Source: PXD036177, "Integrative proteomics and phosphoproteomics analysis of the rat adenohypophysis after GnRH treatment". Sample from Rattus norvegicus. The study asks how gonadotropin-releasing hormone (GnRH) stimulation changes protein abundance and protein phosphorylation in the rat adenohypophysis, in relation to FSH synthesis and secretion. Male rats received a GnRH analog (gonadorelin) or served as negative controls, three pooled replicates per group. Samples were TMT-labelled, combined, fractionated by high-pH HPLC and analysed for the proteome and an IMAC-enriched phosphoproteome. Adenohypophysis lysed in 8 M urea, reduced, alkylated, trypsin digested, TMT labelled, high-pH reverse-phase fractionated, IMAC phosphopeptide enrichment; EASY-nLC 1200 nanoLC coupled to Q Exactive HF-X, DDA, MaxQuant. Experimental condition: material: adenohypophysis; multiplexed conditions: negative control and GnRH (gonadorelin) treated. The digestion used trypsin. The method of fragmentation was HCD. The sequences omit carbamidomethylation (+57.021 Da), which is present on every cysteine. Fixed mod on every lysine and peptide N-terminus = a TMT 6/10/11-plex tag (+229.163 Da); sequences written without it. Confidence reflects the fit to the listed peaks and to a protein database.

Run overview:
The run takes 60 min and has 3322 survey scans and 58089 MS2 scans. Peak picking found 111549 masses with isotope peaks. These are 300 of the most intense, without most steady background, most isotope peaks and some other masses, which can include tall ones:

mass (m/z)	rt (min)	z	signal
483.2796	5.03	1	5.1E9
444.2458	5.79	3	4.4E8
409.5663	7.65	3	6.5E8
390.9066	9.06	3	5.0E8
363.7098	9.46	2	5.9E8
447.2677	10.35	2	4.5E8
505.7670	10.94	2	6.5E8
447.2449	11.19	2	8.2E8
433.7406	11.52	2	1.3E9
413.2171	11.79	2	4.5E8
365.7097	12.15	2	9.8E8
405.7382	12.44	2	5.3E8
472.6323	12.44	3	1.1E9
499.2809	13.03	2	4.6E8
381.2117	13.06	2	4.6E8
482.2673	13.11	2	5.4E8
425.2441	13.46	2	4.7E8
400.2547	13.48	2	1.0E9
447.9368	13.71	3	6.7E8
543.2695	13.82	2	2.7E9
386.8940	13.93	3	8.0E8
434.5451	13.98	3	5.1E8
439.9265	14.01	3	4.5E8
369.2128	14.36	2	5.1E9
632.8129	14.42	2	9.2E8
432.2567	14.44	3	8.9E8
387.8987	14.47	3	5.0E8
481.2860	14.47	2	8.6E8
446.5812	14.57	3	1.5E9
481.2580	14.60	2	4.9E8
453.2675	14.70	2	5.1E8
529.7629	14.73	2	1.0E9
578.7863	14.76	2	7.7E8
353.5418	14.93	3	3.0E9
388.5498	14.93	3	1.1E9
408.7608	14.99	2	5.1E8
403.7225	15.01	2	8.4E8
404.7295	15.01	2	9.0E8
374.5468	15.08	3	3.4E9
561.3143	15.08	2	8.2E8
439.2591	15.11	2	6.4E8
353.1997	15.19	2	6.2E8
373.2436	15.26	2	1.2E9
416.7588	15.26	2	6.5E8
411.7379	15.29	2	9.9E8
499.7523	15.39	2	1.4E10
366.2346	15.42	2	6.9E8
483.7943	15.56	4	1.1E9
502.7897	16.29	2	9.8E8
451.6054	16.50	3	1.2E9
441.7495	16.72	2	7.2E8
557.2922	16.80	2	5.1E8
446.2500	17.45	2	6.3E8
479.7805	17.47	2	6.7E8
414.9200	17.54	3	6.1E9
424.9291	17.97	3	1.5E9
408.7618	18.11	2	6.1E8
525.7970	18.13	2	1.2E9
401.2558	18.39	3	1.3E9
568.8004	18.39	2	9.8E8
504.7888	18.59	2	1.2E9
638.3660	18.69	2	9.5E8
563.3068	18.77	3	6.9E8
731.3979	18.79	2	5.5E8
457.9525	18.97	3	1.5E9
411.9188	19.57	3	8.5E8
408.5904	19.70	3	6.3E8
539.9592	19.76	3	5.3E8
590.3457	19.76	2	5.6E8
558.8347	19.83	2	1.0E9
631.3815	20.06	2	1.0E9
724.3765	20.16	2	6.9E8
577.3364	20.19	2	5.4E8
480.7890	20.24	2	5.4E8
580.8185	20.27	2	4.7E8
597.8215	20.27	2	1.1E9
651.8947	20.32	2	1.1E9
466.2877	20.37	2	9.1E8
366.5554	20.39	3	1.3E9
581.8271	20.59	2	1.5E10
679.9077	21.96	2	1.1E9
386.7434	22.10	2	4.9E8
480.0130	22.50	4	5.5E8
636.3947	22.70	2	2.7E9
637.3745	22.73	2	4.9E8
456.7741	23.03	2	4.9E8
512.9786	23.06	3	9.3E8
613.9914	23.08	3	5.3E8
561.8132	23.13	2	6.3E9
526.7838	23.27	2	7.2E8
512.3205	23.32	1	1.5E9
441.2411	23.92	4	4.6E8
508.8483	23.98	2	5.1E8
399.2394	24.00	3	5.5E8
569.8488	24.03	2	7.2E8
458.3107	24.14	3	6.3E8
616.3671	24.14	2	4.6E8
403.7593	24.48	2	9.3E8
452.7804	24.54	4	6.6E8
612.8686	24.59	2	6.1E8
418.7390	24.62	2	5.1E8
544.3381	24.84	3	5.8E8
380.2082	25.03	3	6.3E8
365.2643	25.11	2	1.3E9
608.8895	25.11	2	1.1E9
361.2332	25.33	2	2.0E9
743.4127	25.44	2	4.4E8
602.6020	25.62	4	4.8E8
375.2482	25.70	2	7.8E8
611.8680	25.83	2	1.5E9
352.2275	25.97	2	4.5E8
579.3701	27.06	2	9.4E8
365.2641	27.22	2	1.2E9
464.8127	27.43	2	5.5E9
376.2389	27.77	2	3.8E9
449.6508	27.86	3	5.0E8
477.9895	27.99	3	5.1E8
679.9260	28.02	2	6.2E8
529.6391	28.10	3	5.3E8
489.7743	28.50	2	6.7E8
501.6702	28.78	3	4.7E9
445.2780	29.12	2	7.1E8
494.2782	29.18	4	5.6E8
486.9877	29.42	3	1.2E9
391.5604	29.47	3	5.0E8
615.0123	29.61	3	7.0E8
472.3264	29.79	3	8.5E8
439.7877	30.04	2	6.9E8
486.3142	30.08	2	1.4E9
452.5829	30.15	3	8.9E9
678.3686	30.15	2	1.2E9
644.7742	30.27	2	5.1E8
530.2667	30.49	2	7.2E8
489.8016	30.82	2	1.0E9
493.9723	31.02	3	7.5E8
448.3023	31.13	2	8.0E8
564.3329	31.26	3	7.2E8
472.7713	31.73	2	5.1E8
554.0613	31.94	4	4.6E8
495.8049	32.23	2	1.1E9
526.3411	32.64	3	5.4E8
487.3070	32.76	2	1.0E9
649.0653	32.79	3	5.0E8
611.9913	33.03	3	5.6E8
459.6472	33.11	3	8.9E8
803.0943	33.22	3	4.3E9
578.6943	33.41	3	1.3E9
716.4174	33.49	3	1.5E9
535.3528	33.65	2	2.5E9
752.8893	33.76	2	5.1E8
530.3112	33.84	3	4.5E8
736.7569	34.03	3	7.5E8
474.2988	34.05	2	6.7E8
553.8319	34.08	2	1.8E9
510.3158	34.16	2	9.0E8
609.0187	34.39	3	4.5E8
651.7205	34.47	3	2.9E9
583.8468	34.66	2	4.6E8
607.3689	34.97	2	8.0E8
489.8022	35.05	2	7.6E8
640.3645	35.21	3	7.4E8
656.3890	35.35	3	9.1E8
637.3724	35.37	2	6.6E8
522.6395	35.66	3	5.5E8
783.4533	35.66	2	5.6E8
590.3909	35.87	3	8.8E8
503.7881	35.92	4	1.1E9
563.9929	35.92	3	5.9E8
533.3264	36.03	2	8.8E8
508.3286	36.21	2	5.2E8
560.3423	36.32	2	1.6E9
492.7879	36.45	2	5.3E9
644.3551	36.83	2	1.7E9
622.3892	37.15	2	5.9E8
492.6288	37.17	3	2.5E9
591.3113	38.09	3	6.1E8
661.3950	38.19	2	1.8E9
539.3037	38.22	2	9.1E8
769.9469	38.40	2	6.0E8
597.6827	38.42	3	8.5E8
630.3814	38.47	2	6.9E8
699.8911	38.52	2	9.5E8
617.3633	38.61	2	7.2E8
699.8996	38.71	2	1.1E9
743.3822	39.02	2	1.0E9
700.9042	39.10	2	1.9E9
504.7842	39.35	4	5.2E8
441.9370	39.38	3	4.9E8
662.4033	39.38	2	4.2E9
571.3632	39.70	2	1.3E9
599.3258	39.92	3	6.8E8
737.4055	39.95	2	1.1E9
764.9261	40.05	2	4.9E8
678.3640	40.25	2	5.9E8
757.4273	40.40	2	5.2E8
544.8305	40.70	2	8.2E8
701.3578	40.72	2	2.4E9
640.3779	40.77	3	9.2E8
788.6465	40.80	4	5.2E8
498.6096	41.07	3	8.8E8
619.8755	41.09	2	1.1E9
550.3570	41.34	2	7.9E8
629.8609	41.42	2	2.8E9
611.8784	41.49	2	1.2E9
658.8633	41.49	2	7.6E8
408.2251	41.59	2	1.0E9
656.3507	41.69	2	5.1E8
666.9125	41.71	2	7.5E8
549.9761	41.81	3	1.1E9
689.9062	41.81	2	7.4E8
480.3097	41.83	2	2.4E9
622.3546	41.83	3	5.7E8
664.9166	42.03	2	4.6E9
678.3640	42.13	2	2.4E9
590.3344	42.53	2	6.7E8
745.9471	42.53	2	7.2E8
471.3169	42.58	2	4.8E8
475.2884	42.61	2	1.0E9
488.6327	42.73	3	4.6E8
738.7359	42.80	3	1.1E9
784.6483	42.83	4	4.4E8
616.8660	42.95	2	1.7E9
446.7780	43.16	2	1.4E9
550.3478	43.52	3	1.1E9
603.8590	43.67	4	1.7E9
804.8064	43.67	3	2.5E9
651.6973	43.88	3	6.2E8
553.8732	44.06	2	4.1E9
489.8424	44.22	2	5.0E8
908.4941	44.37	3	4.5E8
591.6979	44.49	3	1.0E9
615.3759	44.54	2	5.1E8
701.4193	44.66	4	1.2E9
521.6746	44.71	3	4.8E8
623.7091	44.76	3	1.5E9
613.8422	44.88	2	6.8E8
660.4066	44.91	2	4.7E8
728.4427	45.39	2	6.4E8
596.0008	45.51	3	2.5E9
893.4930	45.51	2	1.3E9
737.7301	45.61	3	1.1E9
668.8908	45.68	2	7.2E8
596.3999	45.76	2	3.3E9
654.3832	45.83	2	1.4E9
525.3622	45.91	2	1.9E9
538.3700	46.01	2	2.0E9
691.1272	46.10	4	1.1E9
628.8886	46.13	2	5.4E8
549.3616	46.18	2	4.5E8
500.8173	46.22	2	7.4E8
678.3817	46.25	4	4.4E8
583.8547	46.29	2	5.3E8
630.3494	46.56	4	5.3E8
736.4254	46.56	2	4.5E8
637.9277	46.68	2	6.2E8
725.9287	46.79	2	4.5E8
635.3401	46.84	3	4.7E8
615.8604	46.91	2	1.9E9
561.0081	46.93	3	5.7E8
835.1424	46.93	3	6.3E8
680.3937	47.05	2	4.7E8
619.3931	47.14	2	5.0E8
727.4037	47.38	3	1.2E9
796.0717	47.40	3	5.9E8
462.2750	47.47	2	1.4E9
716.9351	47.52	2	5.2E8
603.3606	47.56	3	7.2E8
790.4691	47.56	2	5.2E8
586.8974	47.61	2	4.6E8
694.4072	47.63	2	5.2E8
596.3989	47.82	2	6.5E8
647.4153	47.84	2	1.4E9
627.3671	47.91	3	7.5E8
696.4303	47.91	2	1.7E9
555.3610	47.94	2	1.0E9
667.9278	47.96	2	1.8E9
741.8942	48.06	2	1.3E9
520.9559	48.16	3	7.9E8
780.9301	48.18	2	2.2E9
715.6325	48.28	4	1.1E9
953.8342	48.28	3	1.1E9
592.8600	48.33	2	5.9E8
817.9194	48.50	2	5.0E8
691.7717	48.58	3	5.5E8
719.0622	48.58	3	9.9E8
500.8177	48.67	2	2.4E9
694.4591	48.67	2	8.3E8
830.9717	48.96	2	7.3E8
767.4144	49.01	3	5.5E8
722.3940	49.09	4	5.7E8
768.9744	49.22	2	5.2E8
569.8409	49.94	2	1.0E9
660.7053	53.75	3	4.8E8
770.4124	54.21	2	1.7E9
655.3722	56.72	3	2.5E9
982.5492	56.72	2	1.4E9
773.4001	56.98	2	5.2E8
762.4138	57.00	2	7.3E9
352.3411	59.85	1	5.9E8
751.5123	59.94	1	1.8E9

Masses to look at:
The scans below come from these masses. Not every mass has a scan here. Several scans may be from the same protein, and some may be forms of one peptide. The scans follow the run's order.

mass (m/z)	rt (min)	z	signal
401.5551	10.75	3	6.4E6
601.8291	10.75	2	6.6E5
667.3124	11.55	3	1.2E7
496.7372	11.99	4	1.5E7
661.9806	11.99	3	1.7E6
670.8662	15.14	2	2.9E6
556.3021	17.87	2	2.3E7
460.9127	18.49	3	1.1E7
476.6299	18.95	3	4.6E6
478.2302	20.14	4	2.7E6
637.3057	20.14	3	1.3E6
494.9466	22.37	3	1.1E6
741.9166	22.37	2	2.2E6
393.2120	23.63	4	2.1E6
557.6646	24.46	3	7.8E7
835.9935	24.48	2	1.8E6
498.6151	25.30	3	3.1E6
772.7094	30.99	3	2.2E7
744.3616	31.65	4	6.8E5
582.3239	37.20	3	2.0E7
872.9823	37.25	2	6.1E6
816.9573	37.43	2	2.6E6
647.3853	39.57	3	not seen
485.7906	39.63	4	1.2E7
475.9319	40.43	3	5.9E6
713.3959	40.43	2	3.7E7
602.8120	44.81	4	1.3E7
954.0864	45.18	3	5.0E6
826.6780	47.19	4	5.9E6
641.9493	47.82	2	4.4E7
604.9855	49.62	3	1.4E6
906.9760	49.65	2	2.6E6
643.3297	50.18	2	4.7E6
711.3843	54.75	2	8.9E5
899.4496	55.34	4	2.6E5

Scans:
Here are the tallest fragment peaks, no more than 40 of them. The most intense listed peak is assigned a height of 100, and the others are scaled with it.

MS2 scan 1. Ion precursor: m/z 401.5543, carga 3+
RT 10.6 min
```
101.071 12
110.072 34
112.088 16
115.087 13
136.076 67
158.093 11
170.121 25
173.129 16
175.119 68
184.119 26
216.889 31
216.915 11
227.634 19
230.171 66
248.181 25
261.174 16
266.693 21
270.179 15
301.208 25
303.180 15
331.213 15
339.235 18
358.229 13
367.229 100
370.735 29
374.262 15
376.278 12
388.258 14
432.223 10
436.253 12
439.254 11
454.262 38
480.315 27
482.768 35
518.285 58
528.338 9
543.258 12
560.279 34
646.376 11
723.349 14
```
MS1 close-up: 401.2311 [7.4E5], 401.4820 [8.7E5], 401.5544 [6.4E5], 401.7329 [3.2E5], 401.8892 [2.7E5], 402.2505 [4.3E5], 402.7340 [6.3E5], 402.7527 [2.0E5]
Suggested sequence: HLYQEQR (99%)
Ion assignments: 101.071 (imm(Q)); 110.072 (imm(H)); 112.088 (imm(R-NH3)); 136.076 (imm(Y)); 158.093 (y1-NH3); 175.119 (y1); 184.119 (b1^2); 230.171 (cleaved tag); 303.180 (y2); 339.235 (a1); 367.229 (b1); 432.223 (y3); 480.315 (b2); 543.258 (y4-NH3); 560.279 (y4); 723.349 (y5)

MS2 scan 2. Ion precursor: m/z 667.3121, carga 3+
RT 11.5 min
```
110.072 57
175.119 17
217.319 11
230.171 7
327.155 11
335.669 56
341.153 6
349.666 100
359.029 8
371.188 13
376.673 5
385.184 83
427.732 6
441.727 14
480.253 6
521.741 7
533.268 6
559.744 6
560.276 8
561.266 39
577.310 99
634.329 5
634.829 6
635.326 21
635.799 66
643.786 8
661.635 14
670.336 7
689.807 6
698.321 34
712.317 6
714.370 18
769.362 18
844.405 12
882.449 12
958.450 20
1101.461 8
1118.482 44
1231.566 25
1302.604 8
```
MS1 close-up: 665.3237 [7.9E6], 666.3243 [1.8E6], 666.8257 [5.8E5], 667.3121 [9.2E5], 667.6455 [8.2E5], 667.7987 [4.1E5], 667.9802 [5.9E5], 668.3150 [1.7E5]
Suggested sequence: no peptide assigned

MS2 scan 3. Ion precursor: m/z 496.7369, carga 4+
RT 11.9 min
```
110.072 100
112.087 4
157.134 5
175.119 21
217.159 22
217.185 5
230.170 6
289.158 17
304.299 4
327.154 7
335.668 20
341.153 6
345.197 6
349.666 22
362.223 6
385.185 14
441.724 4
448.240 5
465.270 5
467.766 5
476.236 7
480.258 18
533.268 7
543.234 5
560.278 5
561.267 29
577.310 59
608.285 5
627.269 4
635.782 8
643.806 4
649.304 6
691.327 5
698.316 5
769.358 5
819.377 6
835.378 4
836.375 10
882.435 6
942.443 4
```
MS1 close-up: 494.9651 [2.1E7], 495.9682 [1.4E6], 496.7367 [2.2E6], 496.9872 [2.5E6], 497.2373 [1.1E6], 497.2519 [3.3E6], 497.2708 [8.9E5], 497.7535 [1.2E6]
Suggested sequence: CGNHAICNNHPGTFR (99%)
Ion assignments: 110.072 (imm(H)); 112.087 (imm(R-NH3)); 175.119 (y1); 230.170 (cleaved tag); 289.158 (y5^2); 341.153 (b4-NH3^2); 349.666 (b4^2); 385.185 (b5^2); 441.724 (b6^2); 480.258 (y4); 533.268 (a3); 543.234 (y9-NH3^2); 560.278 (y5-NH3); 561.267 (b3); 577.310 (y5); 608.285 (y10^2); 627.269 (b9-NH3^2); 635.782 (b9^2); 643.806 (y11^2); 698.316 (b4); 769.358 (b5); 882.435 (b6); 942.443 (y8)

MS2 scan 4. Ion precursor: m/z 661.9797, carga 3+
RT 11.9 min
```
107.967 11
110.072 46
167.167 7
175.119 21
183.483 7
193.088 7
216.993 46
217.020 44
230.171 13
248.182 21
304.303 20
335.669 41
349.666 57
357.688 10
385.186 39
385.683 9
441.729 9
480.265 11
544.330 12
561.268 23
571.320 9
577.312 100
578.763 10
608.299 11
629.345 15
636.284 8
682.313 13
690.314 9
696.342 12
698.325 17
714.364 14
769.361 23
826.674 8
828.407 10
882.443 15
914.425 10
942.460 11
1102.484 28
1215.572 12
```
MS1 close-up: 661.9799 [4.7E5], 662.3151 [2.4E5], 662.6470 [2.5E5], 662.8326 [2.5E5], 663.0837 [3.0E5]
The same neutral mass as scan 3, in a different charge state and at about the same time. Shared peaks include scan 3's b5^2, b6, b6^2, y1, y4, y5, y8 and y10^2.
Suggested sequence: CGNHAICNNHPGTFR (99%)
Ion assignments: 110.072 (imm(H)); 175.119 (y1); 230.171 (cleaved tag); 349.666 (b4^2); 357.688 (y6^2); 385.186 (b5^2); 441.729 (b6^2); 480.265 (y4); 561.268 (b3); 577.312 (y5); 578.763 (b8^2); 608.299 (y10^2); 698.325 (b4); 714.364 (y6); 769.361 (b5); 828.407 (y7); 882.443 (b6); 942.460 (y8); 1102.484 (y9); 1215.572 (y10)

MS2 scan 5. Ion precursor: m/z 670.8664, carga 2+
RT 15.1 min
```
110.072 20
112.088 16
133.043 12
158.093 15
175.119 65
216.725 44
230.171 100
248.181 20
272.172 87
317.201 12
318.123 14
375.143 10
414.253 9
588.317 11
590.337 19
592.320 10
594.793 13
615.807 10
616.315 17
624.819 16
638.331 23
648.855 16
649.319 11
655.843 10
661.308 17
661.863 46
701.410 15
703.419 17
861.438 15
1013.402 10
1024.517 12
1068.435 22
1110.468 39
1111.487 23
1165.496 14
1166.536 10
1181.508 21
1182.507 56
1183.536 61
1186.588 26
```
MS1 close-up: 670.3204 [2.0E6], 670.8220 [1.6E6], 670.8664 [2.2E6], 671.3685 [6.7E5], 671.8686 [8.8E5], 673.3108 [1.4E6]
Suggested sequence: SSSVITSSSTR (75%)
Ion assignments: 112.088 (imm(R-NH3)); 158.093 (y1-NH3); 175.119 (y1); 230.171 (cleaved tag); 317.201 (b1); 590.337 (b4); 661.863 (precursor-H2O^2); 703.419 (b5); 1024.517 (y10)

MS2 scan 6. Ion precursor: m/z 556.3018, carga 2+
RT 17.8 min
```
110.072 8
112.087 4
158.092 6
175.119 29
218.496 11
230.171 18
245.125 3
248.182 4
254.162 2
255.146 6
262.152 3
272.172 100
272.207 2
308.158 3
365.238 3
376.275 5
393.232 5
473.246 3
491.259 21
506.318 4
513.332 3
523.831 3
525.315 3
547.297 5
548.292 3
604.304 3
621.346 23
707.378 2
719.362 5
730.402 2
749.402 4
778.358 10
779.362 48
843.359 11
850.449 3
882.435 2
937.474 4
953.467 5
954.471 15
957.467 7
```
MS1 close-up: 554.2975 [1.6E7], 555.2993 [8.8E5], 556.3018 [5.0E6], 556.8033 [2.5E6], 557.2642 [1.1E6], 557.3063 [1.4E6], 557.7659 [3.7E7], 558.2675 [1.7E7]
Suggested sequence: YLDQTSR (99%)
Ion assignments: 112.087 (imm(R-NH3)); 158.092 (y1-NH3); 175.119 (y1); 230.171 (cleaved tag); 245.125 (y2-NH3); 262.152 (y2); 365.238 (a1); 393.232 (b1); 473.246 (y4-H2O); 491.259 (y4); 506.318 (b2); 547.297 (precursor-H2O^2); 621.346 (b3); 719.362 (y6); 749.402 (b4); 850.449 (b5); 937.474 (b6)

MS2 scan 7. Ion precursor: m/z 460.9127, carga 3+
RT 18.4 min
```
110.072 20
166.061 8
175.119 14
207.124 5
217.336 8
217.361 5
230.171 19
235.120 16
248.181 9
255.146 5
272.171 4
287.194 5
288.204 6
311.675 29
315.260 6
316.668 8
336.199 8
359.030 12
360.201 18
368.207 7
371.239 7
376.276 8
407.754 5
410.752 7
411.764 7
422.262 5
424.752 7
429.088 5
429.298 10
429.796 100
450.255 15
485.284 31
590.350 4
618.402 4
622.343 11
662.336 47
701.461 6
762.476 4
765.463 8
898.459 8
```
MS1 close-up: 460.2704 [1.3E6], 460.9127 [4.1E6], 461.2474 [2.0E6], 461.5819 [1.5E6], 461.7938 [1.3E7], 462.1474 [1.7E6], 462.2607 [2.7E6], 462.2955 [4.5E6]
Suggested sequence: GYPDPHNVPR (99%)
Ion assignments: 110.072 (imm(H)); 175.119 (y1); 207.124 (internal PH-CO); 230.171 (cleaved tag); 235.120 (internal PH); 255.146 (y2-NH3); 272.171 (y2); 287.194 (b1); 311.675 (y5^2); 360.201 (y6^2); 371.239 (y3); 422.262 (a2); 450.255 (b2); 485.284 (y4); 622.343 (y5); 662.336 (b4)

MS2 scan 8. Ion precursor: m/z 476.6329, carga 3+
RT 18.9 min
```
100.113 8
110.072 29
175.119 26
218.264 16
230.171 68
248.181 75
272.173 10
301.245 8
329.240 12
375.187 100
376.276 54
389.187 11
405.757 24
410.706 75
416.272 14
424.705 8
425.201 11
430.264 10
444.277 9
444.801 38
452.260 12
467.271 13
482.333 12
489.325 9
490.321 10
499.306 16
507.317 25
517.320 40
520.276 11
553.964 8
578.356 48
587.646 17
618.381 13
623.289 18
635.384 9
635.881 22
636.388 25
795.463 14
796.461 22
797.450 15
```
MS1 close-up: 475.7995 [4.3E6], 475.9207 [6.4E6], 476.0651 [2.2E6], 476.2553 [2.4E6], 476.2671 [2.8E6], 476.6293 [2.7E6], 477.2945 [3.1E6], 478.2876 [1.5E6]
Suggested sequence: none found

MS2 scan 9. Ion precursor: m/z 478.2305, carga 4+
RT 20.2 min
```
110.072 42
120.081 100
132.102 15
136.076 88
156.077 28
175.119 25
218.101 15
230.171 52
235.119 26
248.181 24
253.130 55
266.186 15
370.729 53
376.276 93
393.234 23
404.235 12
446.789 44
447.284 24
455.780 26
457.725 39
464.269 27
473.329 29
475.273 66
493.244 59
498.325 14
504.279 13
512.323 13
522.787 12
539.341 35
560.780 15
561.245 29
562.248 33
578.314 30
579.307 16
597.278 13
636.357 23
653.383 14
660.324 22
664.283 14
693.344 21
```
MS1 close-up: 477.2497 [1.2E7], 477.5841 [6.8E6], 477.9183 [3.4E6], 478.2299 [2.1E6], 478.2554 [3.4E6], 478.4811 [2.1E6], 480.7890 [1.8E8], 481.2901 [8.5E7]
Suggested sequence: HHHTDGAYFGTGFPH (85%)
Ion assignments: 110.072 (imm(H)); 120.081 (imm(F)); 136.076 (imm(Y)); 156.077 (y1); 230.171 (cleaved tag); 235.119 (y2-H2O); 253.130 (y2); 457.725 (b6^2); 493.244 (b7^2); 597.278 (y6-H2O)

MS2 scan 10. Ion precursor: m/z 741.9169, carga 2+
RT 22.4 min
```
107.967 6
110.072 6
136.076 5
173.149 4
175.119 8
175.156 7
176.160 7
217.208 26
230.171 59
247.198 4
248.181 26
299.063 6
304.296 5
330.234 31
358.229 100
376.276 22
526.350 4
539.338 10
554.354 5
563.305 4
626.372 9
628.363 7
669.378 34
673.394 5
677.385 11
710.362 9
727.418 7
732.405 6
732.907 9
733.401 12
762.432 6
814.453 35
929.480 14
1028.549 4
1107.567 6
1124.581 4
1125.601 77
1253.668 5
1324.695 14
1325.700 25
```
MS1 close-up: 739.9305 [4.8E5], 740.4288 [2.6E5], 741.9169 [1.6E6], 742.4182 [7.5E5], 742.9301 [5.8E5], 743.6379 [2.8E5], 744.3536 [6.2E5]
Suggested sequence: QPVDSTSYK (99%)
Ion assignments: 136.076 (imm(Y)); 230.171 (cleaved tag); 330.234 (a1); 358.229 (b1); 376.276 (y1); 539.338 (y2); 554.354 (b3); 563.305 (y8^2); 626.372 (y3); 669.378 (b4); 727.418 (y4); 732.907 (precursor-H2O^2); 733.401 (precursor-NH3^2); 814.453 (y5); 929.480 (y6); 1028.549 (y7); 1125.601 (y8)

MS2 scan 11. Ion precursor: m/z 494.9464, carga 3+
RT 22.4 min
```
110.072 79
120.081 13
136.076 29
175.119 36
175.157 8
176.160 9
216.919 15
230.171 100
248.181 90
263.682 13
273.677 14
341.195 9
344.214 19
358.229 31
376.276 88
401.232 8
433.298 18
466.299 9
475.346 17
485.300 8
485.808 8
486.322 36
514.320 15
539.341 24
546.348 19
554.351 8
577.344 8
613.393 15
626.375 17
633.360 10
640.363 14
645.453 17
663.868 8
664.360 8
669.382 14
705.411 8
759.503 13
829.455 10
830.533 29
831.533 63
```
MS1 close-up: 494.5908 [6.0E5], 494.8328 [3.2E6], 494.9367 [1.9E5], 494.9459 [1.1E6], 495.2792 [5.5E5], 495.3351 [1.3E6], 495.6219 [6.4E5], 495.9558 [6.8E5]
The same neutral mass as scan 10, at another charge and at about the same time. Recurring here: that scan's b1, b3, b4, y1, y2 and y3.
Suggested sequence: QPVDSTSYK (99%)
Ion assignments: 136.076 (imm(Y)); 230.171 (cleaved tag); 358.229 (b1); 376.276 (y1); 539.341 (y2); 554.351 (b3); 626.375 (y3); 669.382 (b4)

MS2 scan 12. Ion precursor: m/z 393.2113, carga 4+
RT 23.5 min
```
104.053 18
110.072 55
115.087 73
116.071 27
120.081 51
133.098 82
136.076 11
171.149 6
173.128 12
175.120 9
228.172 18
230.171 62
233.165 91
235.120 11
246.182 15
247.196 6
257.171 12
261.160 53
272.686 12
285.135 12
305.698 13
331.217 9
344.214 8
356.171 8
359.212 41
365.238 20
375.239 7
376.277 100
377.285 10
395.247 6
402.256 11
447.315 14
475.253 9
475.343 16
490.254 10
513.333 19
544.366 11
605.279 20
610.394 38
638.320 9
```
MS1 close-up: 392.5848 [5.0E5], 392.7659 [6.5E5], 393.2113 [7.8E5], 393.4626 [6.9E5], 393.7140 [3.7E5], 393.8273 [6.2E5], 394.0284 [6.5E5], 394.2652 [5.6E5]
Suggested sequence: EMDAFHPHK (99%)
Ion assignments: 104.053 (imm(M)); 110.072 (imm(H)); 120.081 (imm(F)); 230.171 (cleaved tag); 257.171 (y2^2); 305.698 (y3^2); 331.217 (a1); 356.171 (internal AFH); 359.212 (b1); 376.277 (y1); 490.254 (b2); 513.333 (y2); 605.279 (b3); 610.394 (y3)

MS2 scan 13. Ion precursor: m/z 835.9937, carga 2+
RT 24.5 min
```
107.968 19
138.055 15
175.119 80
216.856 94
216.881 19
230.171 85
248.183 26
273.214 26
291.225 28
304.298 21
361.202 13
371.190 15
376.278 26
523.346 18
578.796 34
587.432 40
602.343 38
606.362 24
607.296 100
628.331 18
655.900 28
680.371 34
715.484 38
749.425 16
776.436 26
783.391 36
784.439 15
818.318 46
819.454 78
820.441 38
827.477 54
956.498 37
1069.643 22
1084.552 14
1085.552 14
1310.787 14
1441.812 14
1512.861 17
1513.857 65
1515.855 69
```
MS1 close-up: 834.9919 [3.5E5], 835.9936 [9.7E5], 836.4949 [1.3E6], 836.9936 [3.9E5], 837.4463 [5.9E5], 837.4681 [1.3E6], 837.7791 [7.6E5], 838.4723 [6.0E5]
Suggested sequence: KQPQEAAVWR (99%)
Ion assignments: 175.119 (y1); 230.171 (cleaved tag); 361.202 (y2); 587.432 (b1); 602.343 (y5); 606.362 (b7^2); 655.900 (b8^2); 715.484 (b2); 827.477 (precursor-NH3^2); 956.498 (y8); 1069.643 (b5); 1084.552 (y9); 1085.552 (y9 M+1); 1310.787 (b8)

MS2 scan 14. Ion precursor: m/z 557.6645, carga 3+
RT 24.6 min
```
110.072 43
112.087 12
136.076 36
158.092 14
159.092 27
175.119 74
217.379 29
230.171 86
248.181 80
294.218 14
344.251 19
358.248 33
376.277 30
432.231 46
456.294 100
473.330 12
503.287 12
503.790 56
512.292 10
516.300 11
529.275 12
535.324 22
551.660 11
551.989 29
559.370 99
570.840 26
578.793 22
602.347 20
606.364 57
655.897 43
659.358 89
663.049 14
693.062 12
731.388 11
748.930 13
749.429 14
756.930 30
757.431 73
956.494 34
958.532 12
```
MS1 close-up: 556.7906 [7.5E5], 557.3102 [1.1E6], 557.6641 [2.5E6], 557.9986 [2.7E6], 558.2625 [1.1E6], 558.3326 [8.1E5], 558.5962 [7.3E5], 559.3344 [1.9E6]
Same neutral mass as scan 13, at another charge and at about the same time. Recurring here: that scan's b7^2, b8^2, y1, y5 and y8.
Suggested sequence: KQPQEAAVWR (99%)
Ion assignments: 112.087 (imm(R-NH3)); 158.092 (y1-NH3); 159.092 (imm(W)); 175.119 (y1); 230.171 (cleaved tag); 294.218 (b1^2); 358.248 (b2^2); 535.324 (b5^2); 551.660 (precursor-H2O^3); 551.989 (precursor-NH3^3); 570.840 (b6^2); 602.347 (y5); 606.364 (b7^2); 655.897 (b8^2); 731.388 (y6); 748.930 (b9^2); 749.429 (b9^2 M+1); 956.494 (y8)

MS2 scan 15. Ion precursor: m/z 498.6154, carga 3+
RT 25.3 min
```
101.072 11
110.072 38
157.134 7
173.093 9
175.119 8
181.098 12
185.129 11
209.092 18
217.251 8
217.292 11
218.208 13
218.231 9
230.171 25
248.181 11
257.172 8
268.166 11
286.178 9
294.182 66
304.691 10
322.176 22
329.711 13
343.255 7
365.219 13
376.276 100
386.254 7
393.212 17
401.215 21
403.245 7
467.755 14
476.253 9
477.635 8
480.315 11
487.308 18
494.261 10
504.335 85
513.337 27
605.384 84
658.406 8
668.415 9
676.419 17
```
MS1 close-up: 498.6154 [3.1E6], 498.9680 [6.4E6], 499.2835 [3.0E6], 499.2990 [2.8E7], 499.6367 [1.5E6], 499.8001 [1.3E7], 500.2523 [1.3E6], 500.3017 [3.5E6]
Suggested sequence: IHQVTGLDPER (90%)
Ion assignments: 101.072 (imm(Q)); 110.072 (imm(H)); 175.119 (y1); 230.171 (cleaved tag); 304.691 (b3^2); 343.255 (b1); 401.215 (y3); 480.315 (b2)

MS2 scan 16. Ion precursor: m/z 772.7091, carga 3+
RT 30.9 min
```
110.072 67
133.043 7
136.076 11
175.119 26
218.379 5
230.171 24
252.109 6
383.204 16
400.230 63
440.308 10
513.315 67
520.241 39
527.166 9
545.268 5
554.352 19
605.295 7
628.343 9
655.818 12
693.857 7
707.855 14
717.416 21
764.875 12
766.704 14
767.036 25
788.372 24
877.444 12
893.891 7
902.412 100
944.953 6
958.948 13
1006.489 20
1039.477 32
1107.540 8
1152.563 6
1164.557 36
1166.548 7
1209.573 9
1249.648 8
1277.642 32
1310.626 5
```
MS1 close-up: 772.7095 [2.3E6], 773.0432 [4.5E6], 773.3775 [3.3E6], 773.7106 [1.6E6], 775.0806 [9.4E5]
Suggested sequence: PINYCETGLHNCDIPQR (99%)
Ion assignments: 110.072 (imm(H)); 133.043 (imm(C(cam))); 136.076 (imm(Y)); 175.119 (y1); 230.171 (cleaved tag); 252.109 (internal HN); 383.204 (y3-NH3); 400.230 (y3); 440.308 (b2); 513.315 (y4); 520.241 (y8^2); 527.166 (internal HNCD); 554.352 (b3); 605.295 (y10^2); 628.343 (y5); 655.818 (y11^2); 707.855 (b10^2); 717.416 (b4); 764.875 (b11^2); 766.704 (precursor-H2O^3); 767.036 (precursor-NH3^3); 788.372 (y6); 877.444 (b5); 893.891 (b13-NH3^2); 902.412 (y7); 958.948 (b14^2); 1006.489 (b6); 1039.477 (y8); 1107.540 (b7); 1152.563 (y9); 1164.557 (b8); 1209.573 (y10); 1249.648 (a9); 1277.642 (b9); 1310.626 (y11)

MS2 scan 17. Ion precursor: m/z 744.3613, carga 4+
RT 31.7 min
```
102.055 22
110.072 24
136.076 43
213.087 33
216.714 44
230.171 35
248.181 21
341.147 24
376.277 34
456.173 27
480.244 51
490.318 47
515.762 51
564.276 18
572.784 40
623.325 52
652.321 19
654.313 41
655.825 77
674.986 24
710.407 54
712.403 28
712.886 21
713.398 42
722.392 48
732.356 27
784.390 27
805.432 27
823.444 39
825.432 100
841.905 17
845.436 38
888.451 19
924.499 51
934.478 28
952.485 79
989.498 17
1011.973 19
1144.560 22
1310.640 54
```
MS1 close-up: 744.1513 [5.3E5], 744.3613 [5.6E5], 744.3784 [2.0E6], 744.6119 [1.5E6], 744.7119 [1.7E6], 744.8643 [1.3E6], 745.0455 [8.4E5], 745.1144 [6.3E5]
Suggested sequence: EYTVTEPDQDSAVPSHTHVYQWR (90%)
Ion assignments: 102.055 (imm(E)); 110.072 (imm(H)); 136.076 (imm(Y)); 213.087 (internal PD); 230.171 (cleaved tag); 341.147 (internal PDQ); 456.173 (internal PDQD); 623.325 (b3); 652.321 (y4); 655.825 (y10^2); 674.986 (y17^3); 722.392 (b4); 732.356 (y12-NH3^2); 784.390 (y13^2); 805.432 (b5-H2O); 823.444 (b5); 841.905 (y14^2); 888.451 (y6); 934.478 (b6-H2O); 952.485 (b6); 989.498 (y7); 1011.973 (y17^2); 1310.640 (y10)
Another precursor seems to contribute: HSDYINANYVDGYNK/3 at m/z 744.38, with 376.277 (y1); 490.318 (y2); 710.407 (y4); 825.432 (y5); 845.436 (b5); 924.499 (y6); 1144.560 (b8)

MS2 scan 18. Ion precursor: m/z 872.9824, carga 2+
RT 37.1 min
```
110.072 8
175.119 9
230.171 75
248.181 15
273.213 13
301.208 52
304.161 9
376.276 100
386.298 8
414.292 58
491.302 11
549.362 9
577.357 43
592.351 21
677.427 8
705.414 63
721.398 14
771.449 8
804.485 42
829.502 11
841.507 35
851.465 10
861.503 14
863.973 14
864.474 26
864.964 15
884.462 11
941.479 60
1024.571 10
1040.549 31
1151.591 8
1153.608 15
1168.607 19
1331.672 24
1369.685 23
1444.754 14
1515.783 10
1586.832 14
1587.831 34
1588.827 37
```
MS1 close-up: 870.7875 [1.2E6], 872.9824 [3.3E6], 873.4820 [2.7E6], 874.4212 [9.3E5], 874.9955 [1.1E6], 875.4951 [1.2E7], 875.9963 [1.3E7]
Suggested sequence: ALYQVGYETDK (99%)
Ion assignments: 230.171 (cleaved tag); 273.213 (a1); 301.208 (b1); 376.276 (y1); 386.298 (a2); 414.292 (b2); 491.302 (y2); 549.362 (a3); 577.357 (b3); 592.351 (y3); 705.414 (b4); 721.398 (y4); 804.485 (b5); 861.503 (b6); 863.973 (precursor-H2O^2); 864.474 (precursor-NH3^2); 884.462 (y5); 941.479 (y6); 1024.571 (b7); 1040.549 (y7); 1153.608 (b8); 1168.607 (y8); 1331.672 (y9); 1369.685 (b10); 1444.754 (y10)

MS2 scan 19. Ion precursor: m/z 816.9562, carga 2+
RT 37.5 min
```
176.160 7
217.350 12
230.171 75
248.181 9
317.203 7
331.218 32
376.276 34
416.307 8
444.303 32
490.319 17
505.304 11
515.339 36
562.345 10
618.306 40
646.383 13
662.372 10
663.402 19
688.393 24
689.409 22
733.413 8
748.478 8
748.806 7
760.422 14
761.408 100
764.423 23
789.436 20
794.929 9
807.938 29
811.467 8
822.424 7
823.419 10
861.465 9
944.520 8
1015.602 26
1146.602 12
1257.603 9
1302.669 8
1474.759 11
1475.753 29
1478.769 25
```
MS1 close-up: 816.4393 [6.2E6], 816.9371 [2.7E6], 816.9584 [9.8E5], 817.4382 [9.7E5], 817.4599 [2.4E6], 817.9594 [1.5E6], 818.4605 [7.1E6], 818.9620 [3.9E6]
Suggested sequence: SWN[Deamidated]ALAAPSEK (40%)
Ion assignments: 230.171 (cleaved tag); 317.203 (b1); 376.276 (y1); 618.306 (b3); 689.409 (y4); 807.938 (precursor-H2O^2); 944.520 (b7); 1015.602 (y8)

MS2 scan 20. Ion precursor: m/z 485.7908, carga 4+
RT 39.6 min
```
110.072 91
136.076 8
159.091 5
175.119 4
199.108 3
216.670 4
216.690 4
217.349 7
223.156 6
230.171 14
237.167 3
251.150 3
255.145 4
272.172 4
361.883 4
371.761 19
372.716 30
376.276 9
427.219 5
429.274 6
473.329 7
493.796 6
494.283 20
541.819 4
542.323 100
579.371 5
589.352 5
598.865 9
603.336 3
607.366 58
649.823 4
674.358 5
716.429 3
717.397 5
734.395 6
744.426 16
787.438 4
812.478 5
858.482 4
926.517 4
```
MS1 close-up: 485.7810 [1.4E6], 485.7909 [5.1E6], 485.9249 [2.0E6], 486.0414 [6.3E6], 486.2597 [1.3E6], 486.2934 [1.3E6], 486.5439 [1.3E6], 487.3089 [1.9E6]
Suggested sequence: YTIHIPEDLKPR (99%)
Ion assignments: 110.072 (imm(H)); 136.076 (imm(Y)); 175.119 (y1); 223.156 (internal IH-CO); 230.171 (cleaved tag); 251.150 (internal IH); 255.145 (y2-NH3); 272.172 (y2); 361.883 (y7^3); 371.761 (y4^2); 372.716 (b4^2); 429.274 (y5^2); 493.796 (y6^2); 494.283 (b2); 542.323 (y7^2); 579.371 (a3); 589.352 (b11^3); 598.865 (y8^2); 607.366 (b3); 716.429 (a4); 744.426 (b4); 812.478 (internal PEDLK)

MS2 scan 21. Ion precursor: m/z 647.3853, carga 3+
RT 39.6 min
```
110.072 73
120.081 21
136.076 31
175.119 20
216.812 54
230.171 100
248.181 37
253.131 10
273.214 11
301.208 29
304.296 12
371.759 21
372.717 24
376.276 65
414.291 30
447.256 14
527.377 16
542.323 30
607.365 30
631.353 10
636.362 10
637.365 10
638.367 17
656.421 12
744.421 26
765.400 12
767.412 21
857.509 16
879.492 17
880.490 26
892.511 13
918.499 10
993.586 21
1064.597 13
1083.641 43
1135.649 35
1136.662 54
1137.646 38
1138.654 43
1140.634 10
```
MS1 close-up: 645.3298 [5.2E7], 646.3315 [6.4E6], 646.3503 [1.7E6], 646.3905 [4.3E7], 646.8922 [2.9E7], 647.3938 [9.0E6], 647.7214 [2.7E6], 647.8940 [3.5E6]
Same neutral mass as scan 20, in a different charge state and at about the same time. Recurring here: scan 20's b3, b4, b4^2, y1, y4^2 and y7^2.
Suggested sequence: YTIHIPEDLKPR (90%)
Ion assignments: 110.072 (imm(H)); 136.076 (imm(Y)); 175.119 (y1); 230.171 (cleaved tag); 371.759 (y4^2); 372.717 (b4^2); 542.323 (y7^2); 607.365 (b3); 744.421 (b4); 857.509 (b5); 1083.641 (y7)

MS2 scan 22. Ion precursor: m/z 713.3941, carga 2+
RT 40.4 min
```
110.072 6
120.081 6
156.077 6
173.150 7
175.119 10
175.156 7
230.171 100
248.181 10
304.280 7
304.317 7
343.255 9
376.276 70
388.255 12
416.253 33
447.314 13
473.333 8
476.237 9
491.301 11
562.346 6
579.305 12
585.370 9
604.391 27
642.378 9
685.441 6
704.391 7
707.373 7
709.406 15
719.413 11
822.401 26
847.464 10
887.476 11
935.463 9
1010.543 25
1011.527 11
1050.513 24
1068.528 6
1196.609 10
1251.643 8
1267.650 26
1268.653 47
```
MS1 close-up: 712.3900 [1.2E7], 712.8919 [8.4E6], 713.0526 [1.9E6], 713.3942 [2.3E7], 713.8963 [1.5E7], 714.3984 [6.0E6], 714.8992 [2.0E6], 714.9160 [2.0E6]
Suggested sequence: WYQDLDK (99%)
Ion assignments: 230.171 (cleaved tag); 376.276 (y1); 388.255 (a1); 416.253 (b1); 491.301 (y2); 579.305 (b2); 604.391 (y3); 704.391 (precursor-H2O^2); 707.373 (b3); 719.413 (y4); 822.401 (b4); 847.464 (y5); 1010.543 (y6); 1050.513 (b6)

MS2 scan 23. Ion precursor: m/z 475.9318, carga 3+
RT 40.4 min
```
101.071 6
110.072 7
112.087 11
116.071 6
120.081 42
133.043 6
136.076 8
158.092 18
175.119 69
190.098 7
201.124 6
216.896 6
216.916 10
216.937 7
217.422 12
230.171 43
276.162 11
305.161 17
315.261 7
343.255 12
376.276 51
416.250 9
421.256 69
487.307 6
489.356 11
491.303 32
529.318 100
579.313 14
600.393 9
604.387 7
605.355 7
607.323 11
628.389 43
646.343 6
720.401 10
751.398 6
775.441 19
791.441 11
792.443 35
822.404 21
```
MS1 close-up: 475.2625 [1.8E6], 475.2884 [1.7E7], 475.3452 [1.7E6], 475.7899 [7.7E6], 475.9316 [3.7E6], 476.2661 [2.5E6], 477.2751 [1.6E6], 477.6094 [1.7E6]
The same neutral mass as scan 22, at another charge and at about the same time. Shared peaks include that scan's b1, b2, b4, y1, y2 and y3.
Suggested sequence: WYQDLDK (98%)
Ion assignments: 101.071 (imm(Q)); 136.076 (imm(Y)); 230.171 (cleaved tag); 376.276 (y1); 416.250 (b1); 491.303 (y2); 579.313 (b2); 604.387 (y3); 822.404 (b4)

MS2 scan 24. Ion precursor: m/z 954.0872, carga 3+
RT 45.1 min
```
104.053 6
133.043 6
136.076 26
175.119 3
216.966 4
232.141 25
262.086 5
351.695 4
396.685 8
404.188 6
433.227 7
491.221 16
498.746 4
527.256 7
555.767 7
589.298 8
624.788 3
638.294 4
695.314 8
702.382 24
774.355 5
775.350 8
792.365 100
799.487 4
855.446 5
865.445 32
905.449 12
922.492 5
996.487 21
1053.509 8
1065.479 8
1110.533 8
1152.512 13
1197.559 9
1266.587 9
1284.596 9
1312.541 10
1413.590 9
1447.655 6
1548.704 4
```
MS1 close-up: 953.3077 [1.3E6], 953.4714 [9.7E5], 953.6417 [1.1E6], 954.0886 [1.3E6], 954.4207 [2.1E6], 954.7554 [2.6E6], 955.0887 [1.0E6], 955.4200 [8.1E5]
Suggested sequence: AQCIYMGGSSYTCSCLPGFSGDGR (99%)
Ion assignments: 104.053 (imm(M)); 133.043 (imm(C(cam))); 136.076 (imm(Y)); 175.119 (y1); 232.141 (y2); 262.086 (internal TC); 396.685 (y8^2); 404.188 (y4); 491.221 (y5); 589.298 (b3); 638.294 (y6); 695.314 (y7); 702.382 (b4); 774.355 (y8-H2O); 792.365 (y8); 865.445 (b5); 905.449 (y9); 996.487 (b6); 1053.509 (b7); 1065.479 (y10); 1110.533 (b8); 1152.512 (y11); 1197.559 (b9); 1266.587 (b10-H2O); 1284.596 (b10); 1312.541 (y12); 1413.590 (y13); 1447.655 (b11); 1548.704 (b12)

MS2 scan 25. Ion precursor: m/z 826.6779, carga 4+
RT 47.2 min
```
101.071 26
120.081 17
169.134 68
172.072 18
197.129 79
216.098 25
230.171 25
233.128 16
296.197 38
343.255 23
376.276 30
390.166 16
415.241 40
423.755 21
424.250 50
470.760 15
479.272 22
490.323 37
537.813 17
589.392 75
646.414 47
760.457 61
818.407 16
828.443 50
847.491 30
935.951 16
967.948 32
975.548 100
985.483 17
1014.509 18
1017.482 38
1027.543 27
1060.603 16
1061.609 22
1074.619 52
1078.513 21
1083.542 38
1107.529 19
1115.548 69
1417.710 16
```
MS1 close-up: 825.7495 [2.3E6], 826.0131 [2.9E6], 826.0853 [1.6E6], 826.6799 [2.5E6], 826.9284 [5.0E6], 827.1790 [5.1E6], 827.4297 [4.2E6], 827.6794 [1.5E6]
Suggested sequence: IFVGNSQVPVVFENTDLHSYVVM[Oxidation]NHGR (90%)
Ion assignments: 101.071 (imm(Q)); 120.081 (imm(F)); 169.134 (internal VP-CO); 172.072 (internal GN); 197.129 (internal VP); 216.098 (internal SQ); 230.171 (cleaved tag); 296.197 (internal VPV); 343.255 (b1); 490.323 (b2); 589.392 (b3); 646.414 (b4); 760.457 (b5); 847.491 (b6); 935.951 (y16-CH4SO^2); 967.948 (y16^2); 975.548 (b7); 985.483 (y17-CH4SO^2); 1014.509 (y9-CH4SO); 1017.482 (y17^2); 1074.619 (b8); 1078.513 (y9); 1083.542 (y19-CH4SO^2); 1115.548 (y19^2)

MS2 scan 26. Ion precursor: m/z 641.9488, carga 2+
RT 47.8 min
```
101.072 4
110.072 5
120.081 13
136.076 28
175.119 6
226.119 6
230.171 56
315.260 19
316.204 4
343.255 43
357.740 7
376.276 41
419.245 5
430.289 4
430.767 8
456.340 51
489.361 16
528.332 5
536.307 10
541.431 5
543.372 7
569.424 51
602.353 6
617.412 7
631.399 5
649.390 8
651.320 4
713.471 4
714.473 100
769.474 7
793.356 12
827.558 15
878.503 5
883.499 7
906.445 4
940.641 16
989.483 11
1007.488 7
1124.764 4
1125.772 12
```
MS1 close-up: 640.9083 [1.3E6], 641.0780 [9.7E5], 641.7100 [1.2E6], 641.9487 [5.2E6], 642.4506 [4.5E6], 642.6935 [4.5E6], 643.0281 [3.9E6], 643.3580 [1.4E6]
Suggested sequence: LLLPQLK (55%); IIIPQLK (35%)
Leucine and isoleucine cannot be told apart here.
Ion assignments for the leading candidate: 101.072 (imm(Q)); 226.119 (internal PQ); 230.171 (cleaved tag); 315.260 (a1); 343.255 (b1); 357.740 (y4^2); 376.276 (y1); 456.340 (b2); 489.361 (y2); 541.431 (a3); 569.424 (b3); 714.473 (y4); 827.558 (y5); 940.641 (y6)

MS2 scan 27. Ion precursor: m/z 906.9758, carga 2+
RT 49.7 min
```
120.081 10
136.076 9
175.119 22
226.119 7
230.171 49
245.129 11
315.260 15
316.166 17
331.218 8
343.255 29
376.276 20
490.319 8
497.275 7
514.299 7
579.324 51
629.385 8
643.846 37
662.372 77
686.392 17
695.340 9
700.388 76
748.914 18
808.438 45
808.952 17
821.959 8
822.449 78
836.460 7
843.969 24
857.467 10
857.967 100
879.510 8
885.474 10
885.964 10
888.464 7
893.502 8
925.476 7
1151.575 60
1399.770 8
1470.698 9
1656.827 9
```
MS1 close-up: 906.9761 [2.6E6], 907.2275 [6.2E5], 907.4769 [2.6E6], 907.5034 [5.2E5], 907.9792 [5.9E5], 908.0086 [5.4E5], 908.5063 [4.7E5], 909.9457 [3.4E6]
Suggested sequence: IFGDPEFYTPLER (99%)
Ion assignments: 120.081 (imm(F)); 136.076 (imm(Y)); 175.119 (y1); 230.171 (cleaved tag); 315.260 (a1); 343.255 (b1); 490.319 (b2); 497.275 (y4-NH3); 514.299 (y4); 662.372 (b4); 888.464 (b6); 925.476 (y7); 1151.575 (y9); 1470.698 (y12)

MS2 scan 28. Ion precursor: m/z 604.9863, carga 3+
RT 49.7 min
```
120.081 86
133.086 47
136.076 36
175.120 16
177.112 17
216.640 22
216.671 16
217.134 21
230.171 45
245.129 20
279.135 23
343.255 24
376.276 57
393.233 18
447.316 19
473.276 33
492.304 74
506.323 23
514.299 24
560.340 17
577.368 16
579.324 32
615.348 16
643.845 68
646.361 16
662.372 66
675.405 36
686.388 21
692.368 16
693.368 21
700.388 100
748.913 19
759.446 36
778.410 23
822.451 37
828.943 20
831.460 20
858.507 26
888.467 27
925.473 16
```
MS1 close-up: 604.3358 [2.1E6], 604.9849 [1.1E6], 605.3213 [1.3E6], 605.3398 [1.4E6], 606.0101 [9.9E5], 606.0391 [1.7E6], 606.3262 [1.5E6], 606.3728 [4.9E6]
The same neutral mass as scan 27, at another charge and at about the same time. The peaks in common include scan 27's b1, b4, b6, y1, y4 and y7.
Suggested sequence: IFGDPEFYTPLER (99%)
Ion assignments: 120.081 (imm(F)); 136.076 (imm(Y)); 175.120 (y1); 230.171 (cleaved tag); 343.255 (b1); 514.299 (y4); 615.348 (y5); 662.372 (b4); 778.410 (y6); 888.467 (b6); 925.473 (y7)

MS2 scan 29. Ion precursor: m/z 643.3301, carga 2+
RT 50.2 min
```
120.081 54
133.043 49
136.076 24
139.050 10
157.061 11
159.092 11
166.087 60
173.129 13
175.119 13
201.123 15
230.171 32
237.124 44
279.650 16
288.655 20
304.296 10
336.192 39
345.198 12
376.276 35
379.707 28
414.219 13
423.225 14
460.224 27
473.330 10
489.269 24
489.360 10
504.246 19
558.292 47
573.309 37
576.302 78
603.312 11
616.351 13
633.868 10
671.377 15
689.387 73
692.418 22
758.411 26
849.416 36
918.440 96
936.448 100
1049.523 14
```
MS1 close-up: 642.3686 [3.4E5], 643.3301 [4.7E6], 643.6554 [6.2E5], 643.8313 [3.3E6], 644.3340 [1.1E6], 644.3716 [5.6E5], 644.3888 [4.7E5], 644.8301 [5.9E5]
Suggested sequence: CVSICSLAF (99%)
Ion assignments: 120.081 (imm(F)); 133.043 (imm(C(cam))); 166.087 (y1); 173.129 (internal SI-CO); 201.123 (internal SI); 230.171 (cleaved tag); 237.124 (y2); 460.224 (internal VSIC); 489.269 (b2); 558.292 (b3-H2O); 576.302 (b3); 671.377 (b4-H2O); 689.387 (b4); 849.416 (b5); 918.440 (b6-H2O); 936.448 (b6); 1049.523 (b7)

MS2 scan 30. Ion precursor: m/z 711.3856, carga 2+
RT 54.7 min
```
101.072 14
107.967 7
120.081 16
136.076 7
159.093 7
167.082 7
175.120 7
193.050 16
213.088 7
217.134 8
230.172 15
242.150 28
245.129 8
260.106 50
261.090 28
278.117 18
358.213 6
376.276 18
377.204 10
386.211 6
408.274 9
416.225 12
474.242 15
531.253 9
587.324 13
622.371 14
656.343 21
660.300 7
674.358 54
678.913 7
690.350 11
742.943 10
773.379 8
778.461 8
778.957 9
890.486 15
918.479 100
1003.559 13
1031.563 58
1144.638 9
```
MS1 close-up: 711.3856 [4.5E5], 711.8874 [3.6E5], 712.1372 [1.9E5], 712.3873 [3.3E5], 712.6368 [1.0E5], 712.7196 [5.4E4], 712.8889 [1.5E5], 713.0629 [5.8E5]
Suggested sequence: EDLSPFIIQM (99%)
Ion assignments: 101.072 (imm(Q)); 120.081 (imm(F)); 217.134 (internal PF-CO); 230.172 (cleaved tag); 242.150 (internal IQ); 245.129 (internal PF); 260.106 (y2-H2O); 261.090 (y2-NH3); 278.117 (y2); 358.213 (internal PFI); 474.242 (b2); 587.324 (b3); 656.343 (b4-H2O); 674.358 (b4); 890.486 (a6); 918.479 (b6); 1031.563 (b7); 1144.638 (b8)

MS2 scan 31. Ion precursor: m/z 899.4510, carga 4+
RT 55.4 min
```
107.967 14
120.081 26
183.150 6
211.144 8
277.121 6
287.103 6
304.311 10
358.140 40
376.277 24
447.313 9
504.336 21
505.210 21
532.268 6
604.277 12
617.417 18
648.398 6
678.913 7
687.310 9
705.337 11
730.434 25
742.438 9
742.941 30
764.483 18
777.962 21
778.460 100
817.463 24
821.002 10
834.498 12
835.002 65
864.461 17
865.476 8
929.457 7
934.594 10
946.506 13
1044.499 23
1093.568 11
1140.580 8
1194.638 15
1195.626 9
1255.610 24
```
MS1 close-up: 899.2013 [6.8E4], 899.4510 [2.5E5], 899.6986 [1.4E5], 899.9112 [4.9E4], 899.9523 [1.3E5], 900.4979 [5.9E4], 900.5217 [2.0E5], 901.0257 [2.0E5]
Suggested sequence: LFSASEFEDPIVGEDTECANSMGLFLQK with an M+2 precursor (90%)
Ion assignments: 120.081 (imm(F)); 376.277 (y1); 504.336 (y2); 617.417 (y3); 648.398 (b4); 764.483 (y4); 864.461 (b6); 934.594 (y6); 1140.580 (b8); 1255.610 (b9)

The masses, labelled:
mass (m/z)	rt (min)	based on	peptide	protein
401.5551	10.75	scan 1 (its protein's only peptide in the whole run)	HLYQEQR	Pigb (rests on one peptide)
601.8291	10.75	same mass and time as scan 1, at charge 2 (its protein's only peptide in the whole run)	HLYQEQR	Pigb (rests on one peptide)
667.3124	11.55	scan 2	no label	-
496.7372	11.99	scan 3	CGNHAICNNHPGTFR	Nid1
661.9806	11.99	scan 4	CGNHAICNNHPGTFR	Nid1
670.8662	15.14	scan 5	SSSVITSSSTR (uncertain)	Nid1, if the peptide is right
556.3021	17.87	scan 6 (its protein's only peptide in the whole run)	YLDQTSR	Fdft1 (rests on one peptide)
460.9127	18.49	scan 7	GYPDPHNVPR	Nid1
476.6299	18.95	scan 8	no label	-
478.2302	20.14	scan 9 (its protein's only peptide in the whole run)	HHHTDGAYFGTGFPH	Csnk2b (rests on one peptide)
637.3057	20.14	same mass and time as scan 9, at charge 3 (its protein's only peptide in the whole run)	HHHTDGAYFGTGFPH	Csnk2b (rests on one peptide)
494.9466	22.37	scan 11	QPVDSTSYK	Ptprm
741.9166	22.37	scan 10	QPVDSTSYK	Ptprm
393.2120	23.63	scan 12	EMDAFHPHK	Nid1
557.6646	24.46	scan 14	KQPQEAAVWR	Pcyox1l
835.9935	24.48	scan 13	KQPQEAAVWR	Pcyox1l
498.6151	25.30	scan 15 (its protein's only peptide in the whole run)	IHQVTGLDPER	Lrrc23 (rests on one peptide)
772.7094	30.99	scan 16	PINYCETGLHNCDIPQR	Nid1
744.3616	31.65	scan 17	EYTVTEPDQDSAVPSHTHVYQWR	Nid1
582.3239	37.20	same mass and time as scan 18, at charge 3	ALYQVGYETDK	Pcyox1l
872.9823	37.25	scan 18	ALYQVGYETDK	Pcyox1l
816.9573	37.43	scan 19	SWN[Deamidated]ALAAPSEK (only a guess)	Aco1, if the peptide is right
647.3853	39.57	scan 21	YTIHIPEDLKPR	a variant or close relative of Aco1
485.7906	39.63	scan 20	YTIHIPEDLKPR	a variant or close relative of Aco1
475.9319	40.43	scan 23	WYQDLDK	Pcyox1l
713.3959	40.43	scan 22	WYQDLDK	Pcyox1l
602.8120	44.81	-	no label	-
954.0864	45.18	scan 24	AQCIYMGGSSYTCSCLPGFSGDGR	Nid1
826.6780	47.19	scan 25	IFVGNSQVPVVFENTDLHSYVVM[Oxidation]NHGR	Nid1
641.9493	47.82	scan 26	LLLPQLK (I or L uncertain)	Ptprm
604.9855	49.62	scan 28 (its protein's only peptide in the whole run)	IFGDPEFYTPLER	Terf1 (rests on one peptide)
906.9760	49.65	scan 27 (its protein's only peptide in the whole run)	IFGDPEFYTPLER	Terf1 (rests on one peptide)
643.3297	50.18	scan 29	CVSICSLAF	Wipi2
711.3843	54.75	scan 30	EDLSPFIIQM	Nid1
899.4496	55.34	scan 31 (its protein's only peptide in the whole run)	LFSASEFEDPIVGEDTECANSMGLFLQK with an M+2 precursor	Fdft1 (rests on one peptide)

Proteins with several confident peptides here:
- Scans 3, 4, 7, 12, 16, 17, 24, 25 and 30: 8 peptides of Nidogen 1 (Nid1, F1LM84). These scans cover residues 124-133, 320-329, 441-467, 587-609, 720-734, 757-797 and 1182-1190 of its 1246 residues. Scan 5 may belong here too.
- Scans 6 and 31: 2 peptides of Squalene synthase (Fdft1, Q02769). These scans cover residues 46-52 and 186-213 of its 416 residues.
- Scans 10, 11 and 26: 2 peptides of protein-tyrosine-phosphatase (Ptprm, A0A0G2K8V0). These scans cover residues 84-90 and 331-339 of its 1490 residues.
- Scans 13, 14, 18, 22 and 23: 3 peptides of Pcyox1l protein (Pcyox1l, B5DEI0). These scans cover residues 278-288, 386-395 and 474-480 of its 494 residues.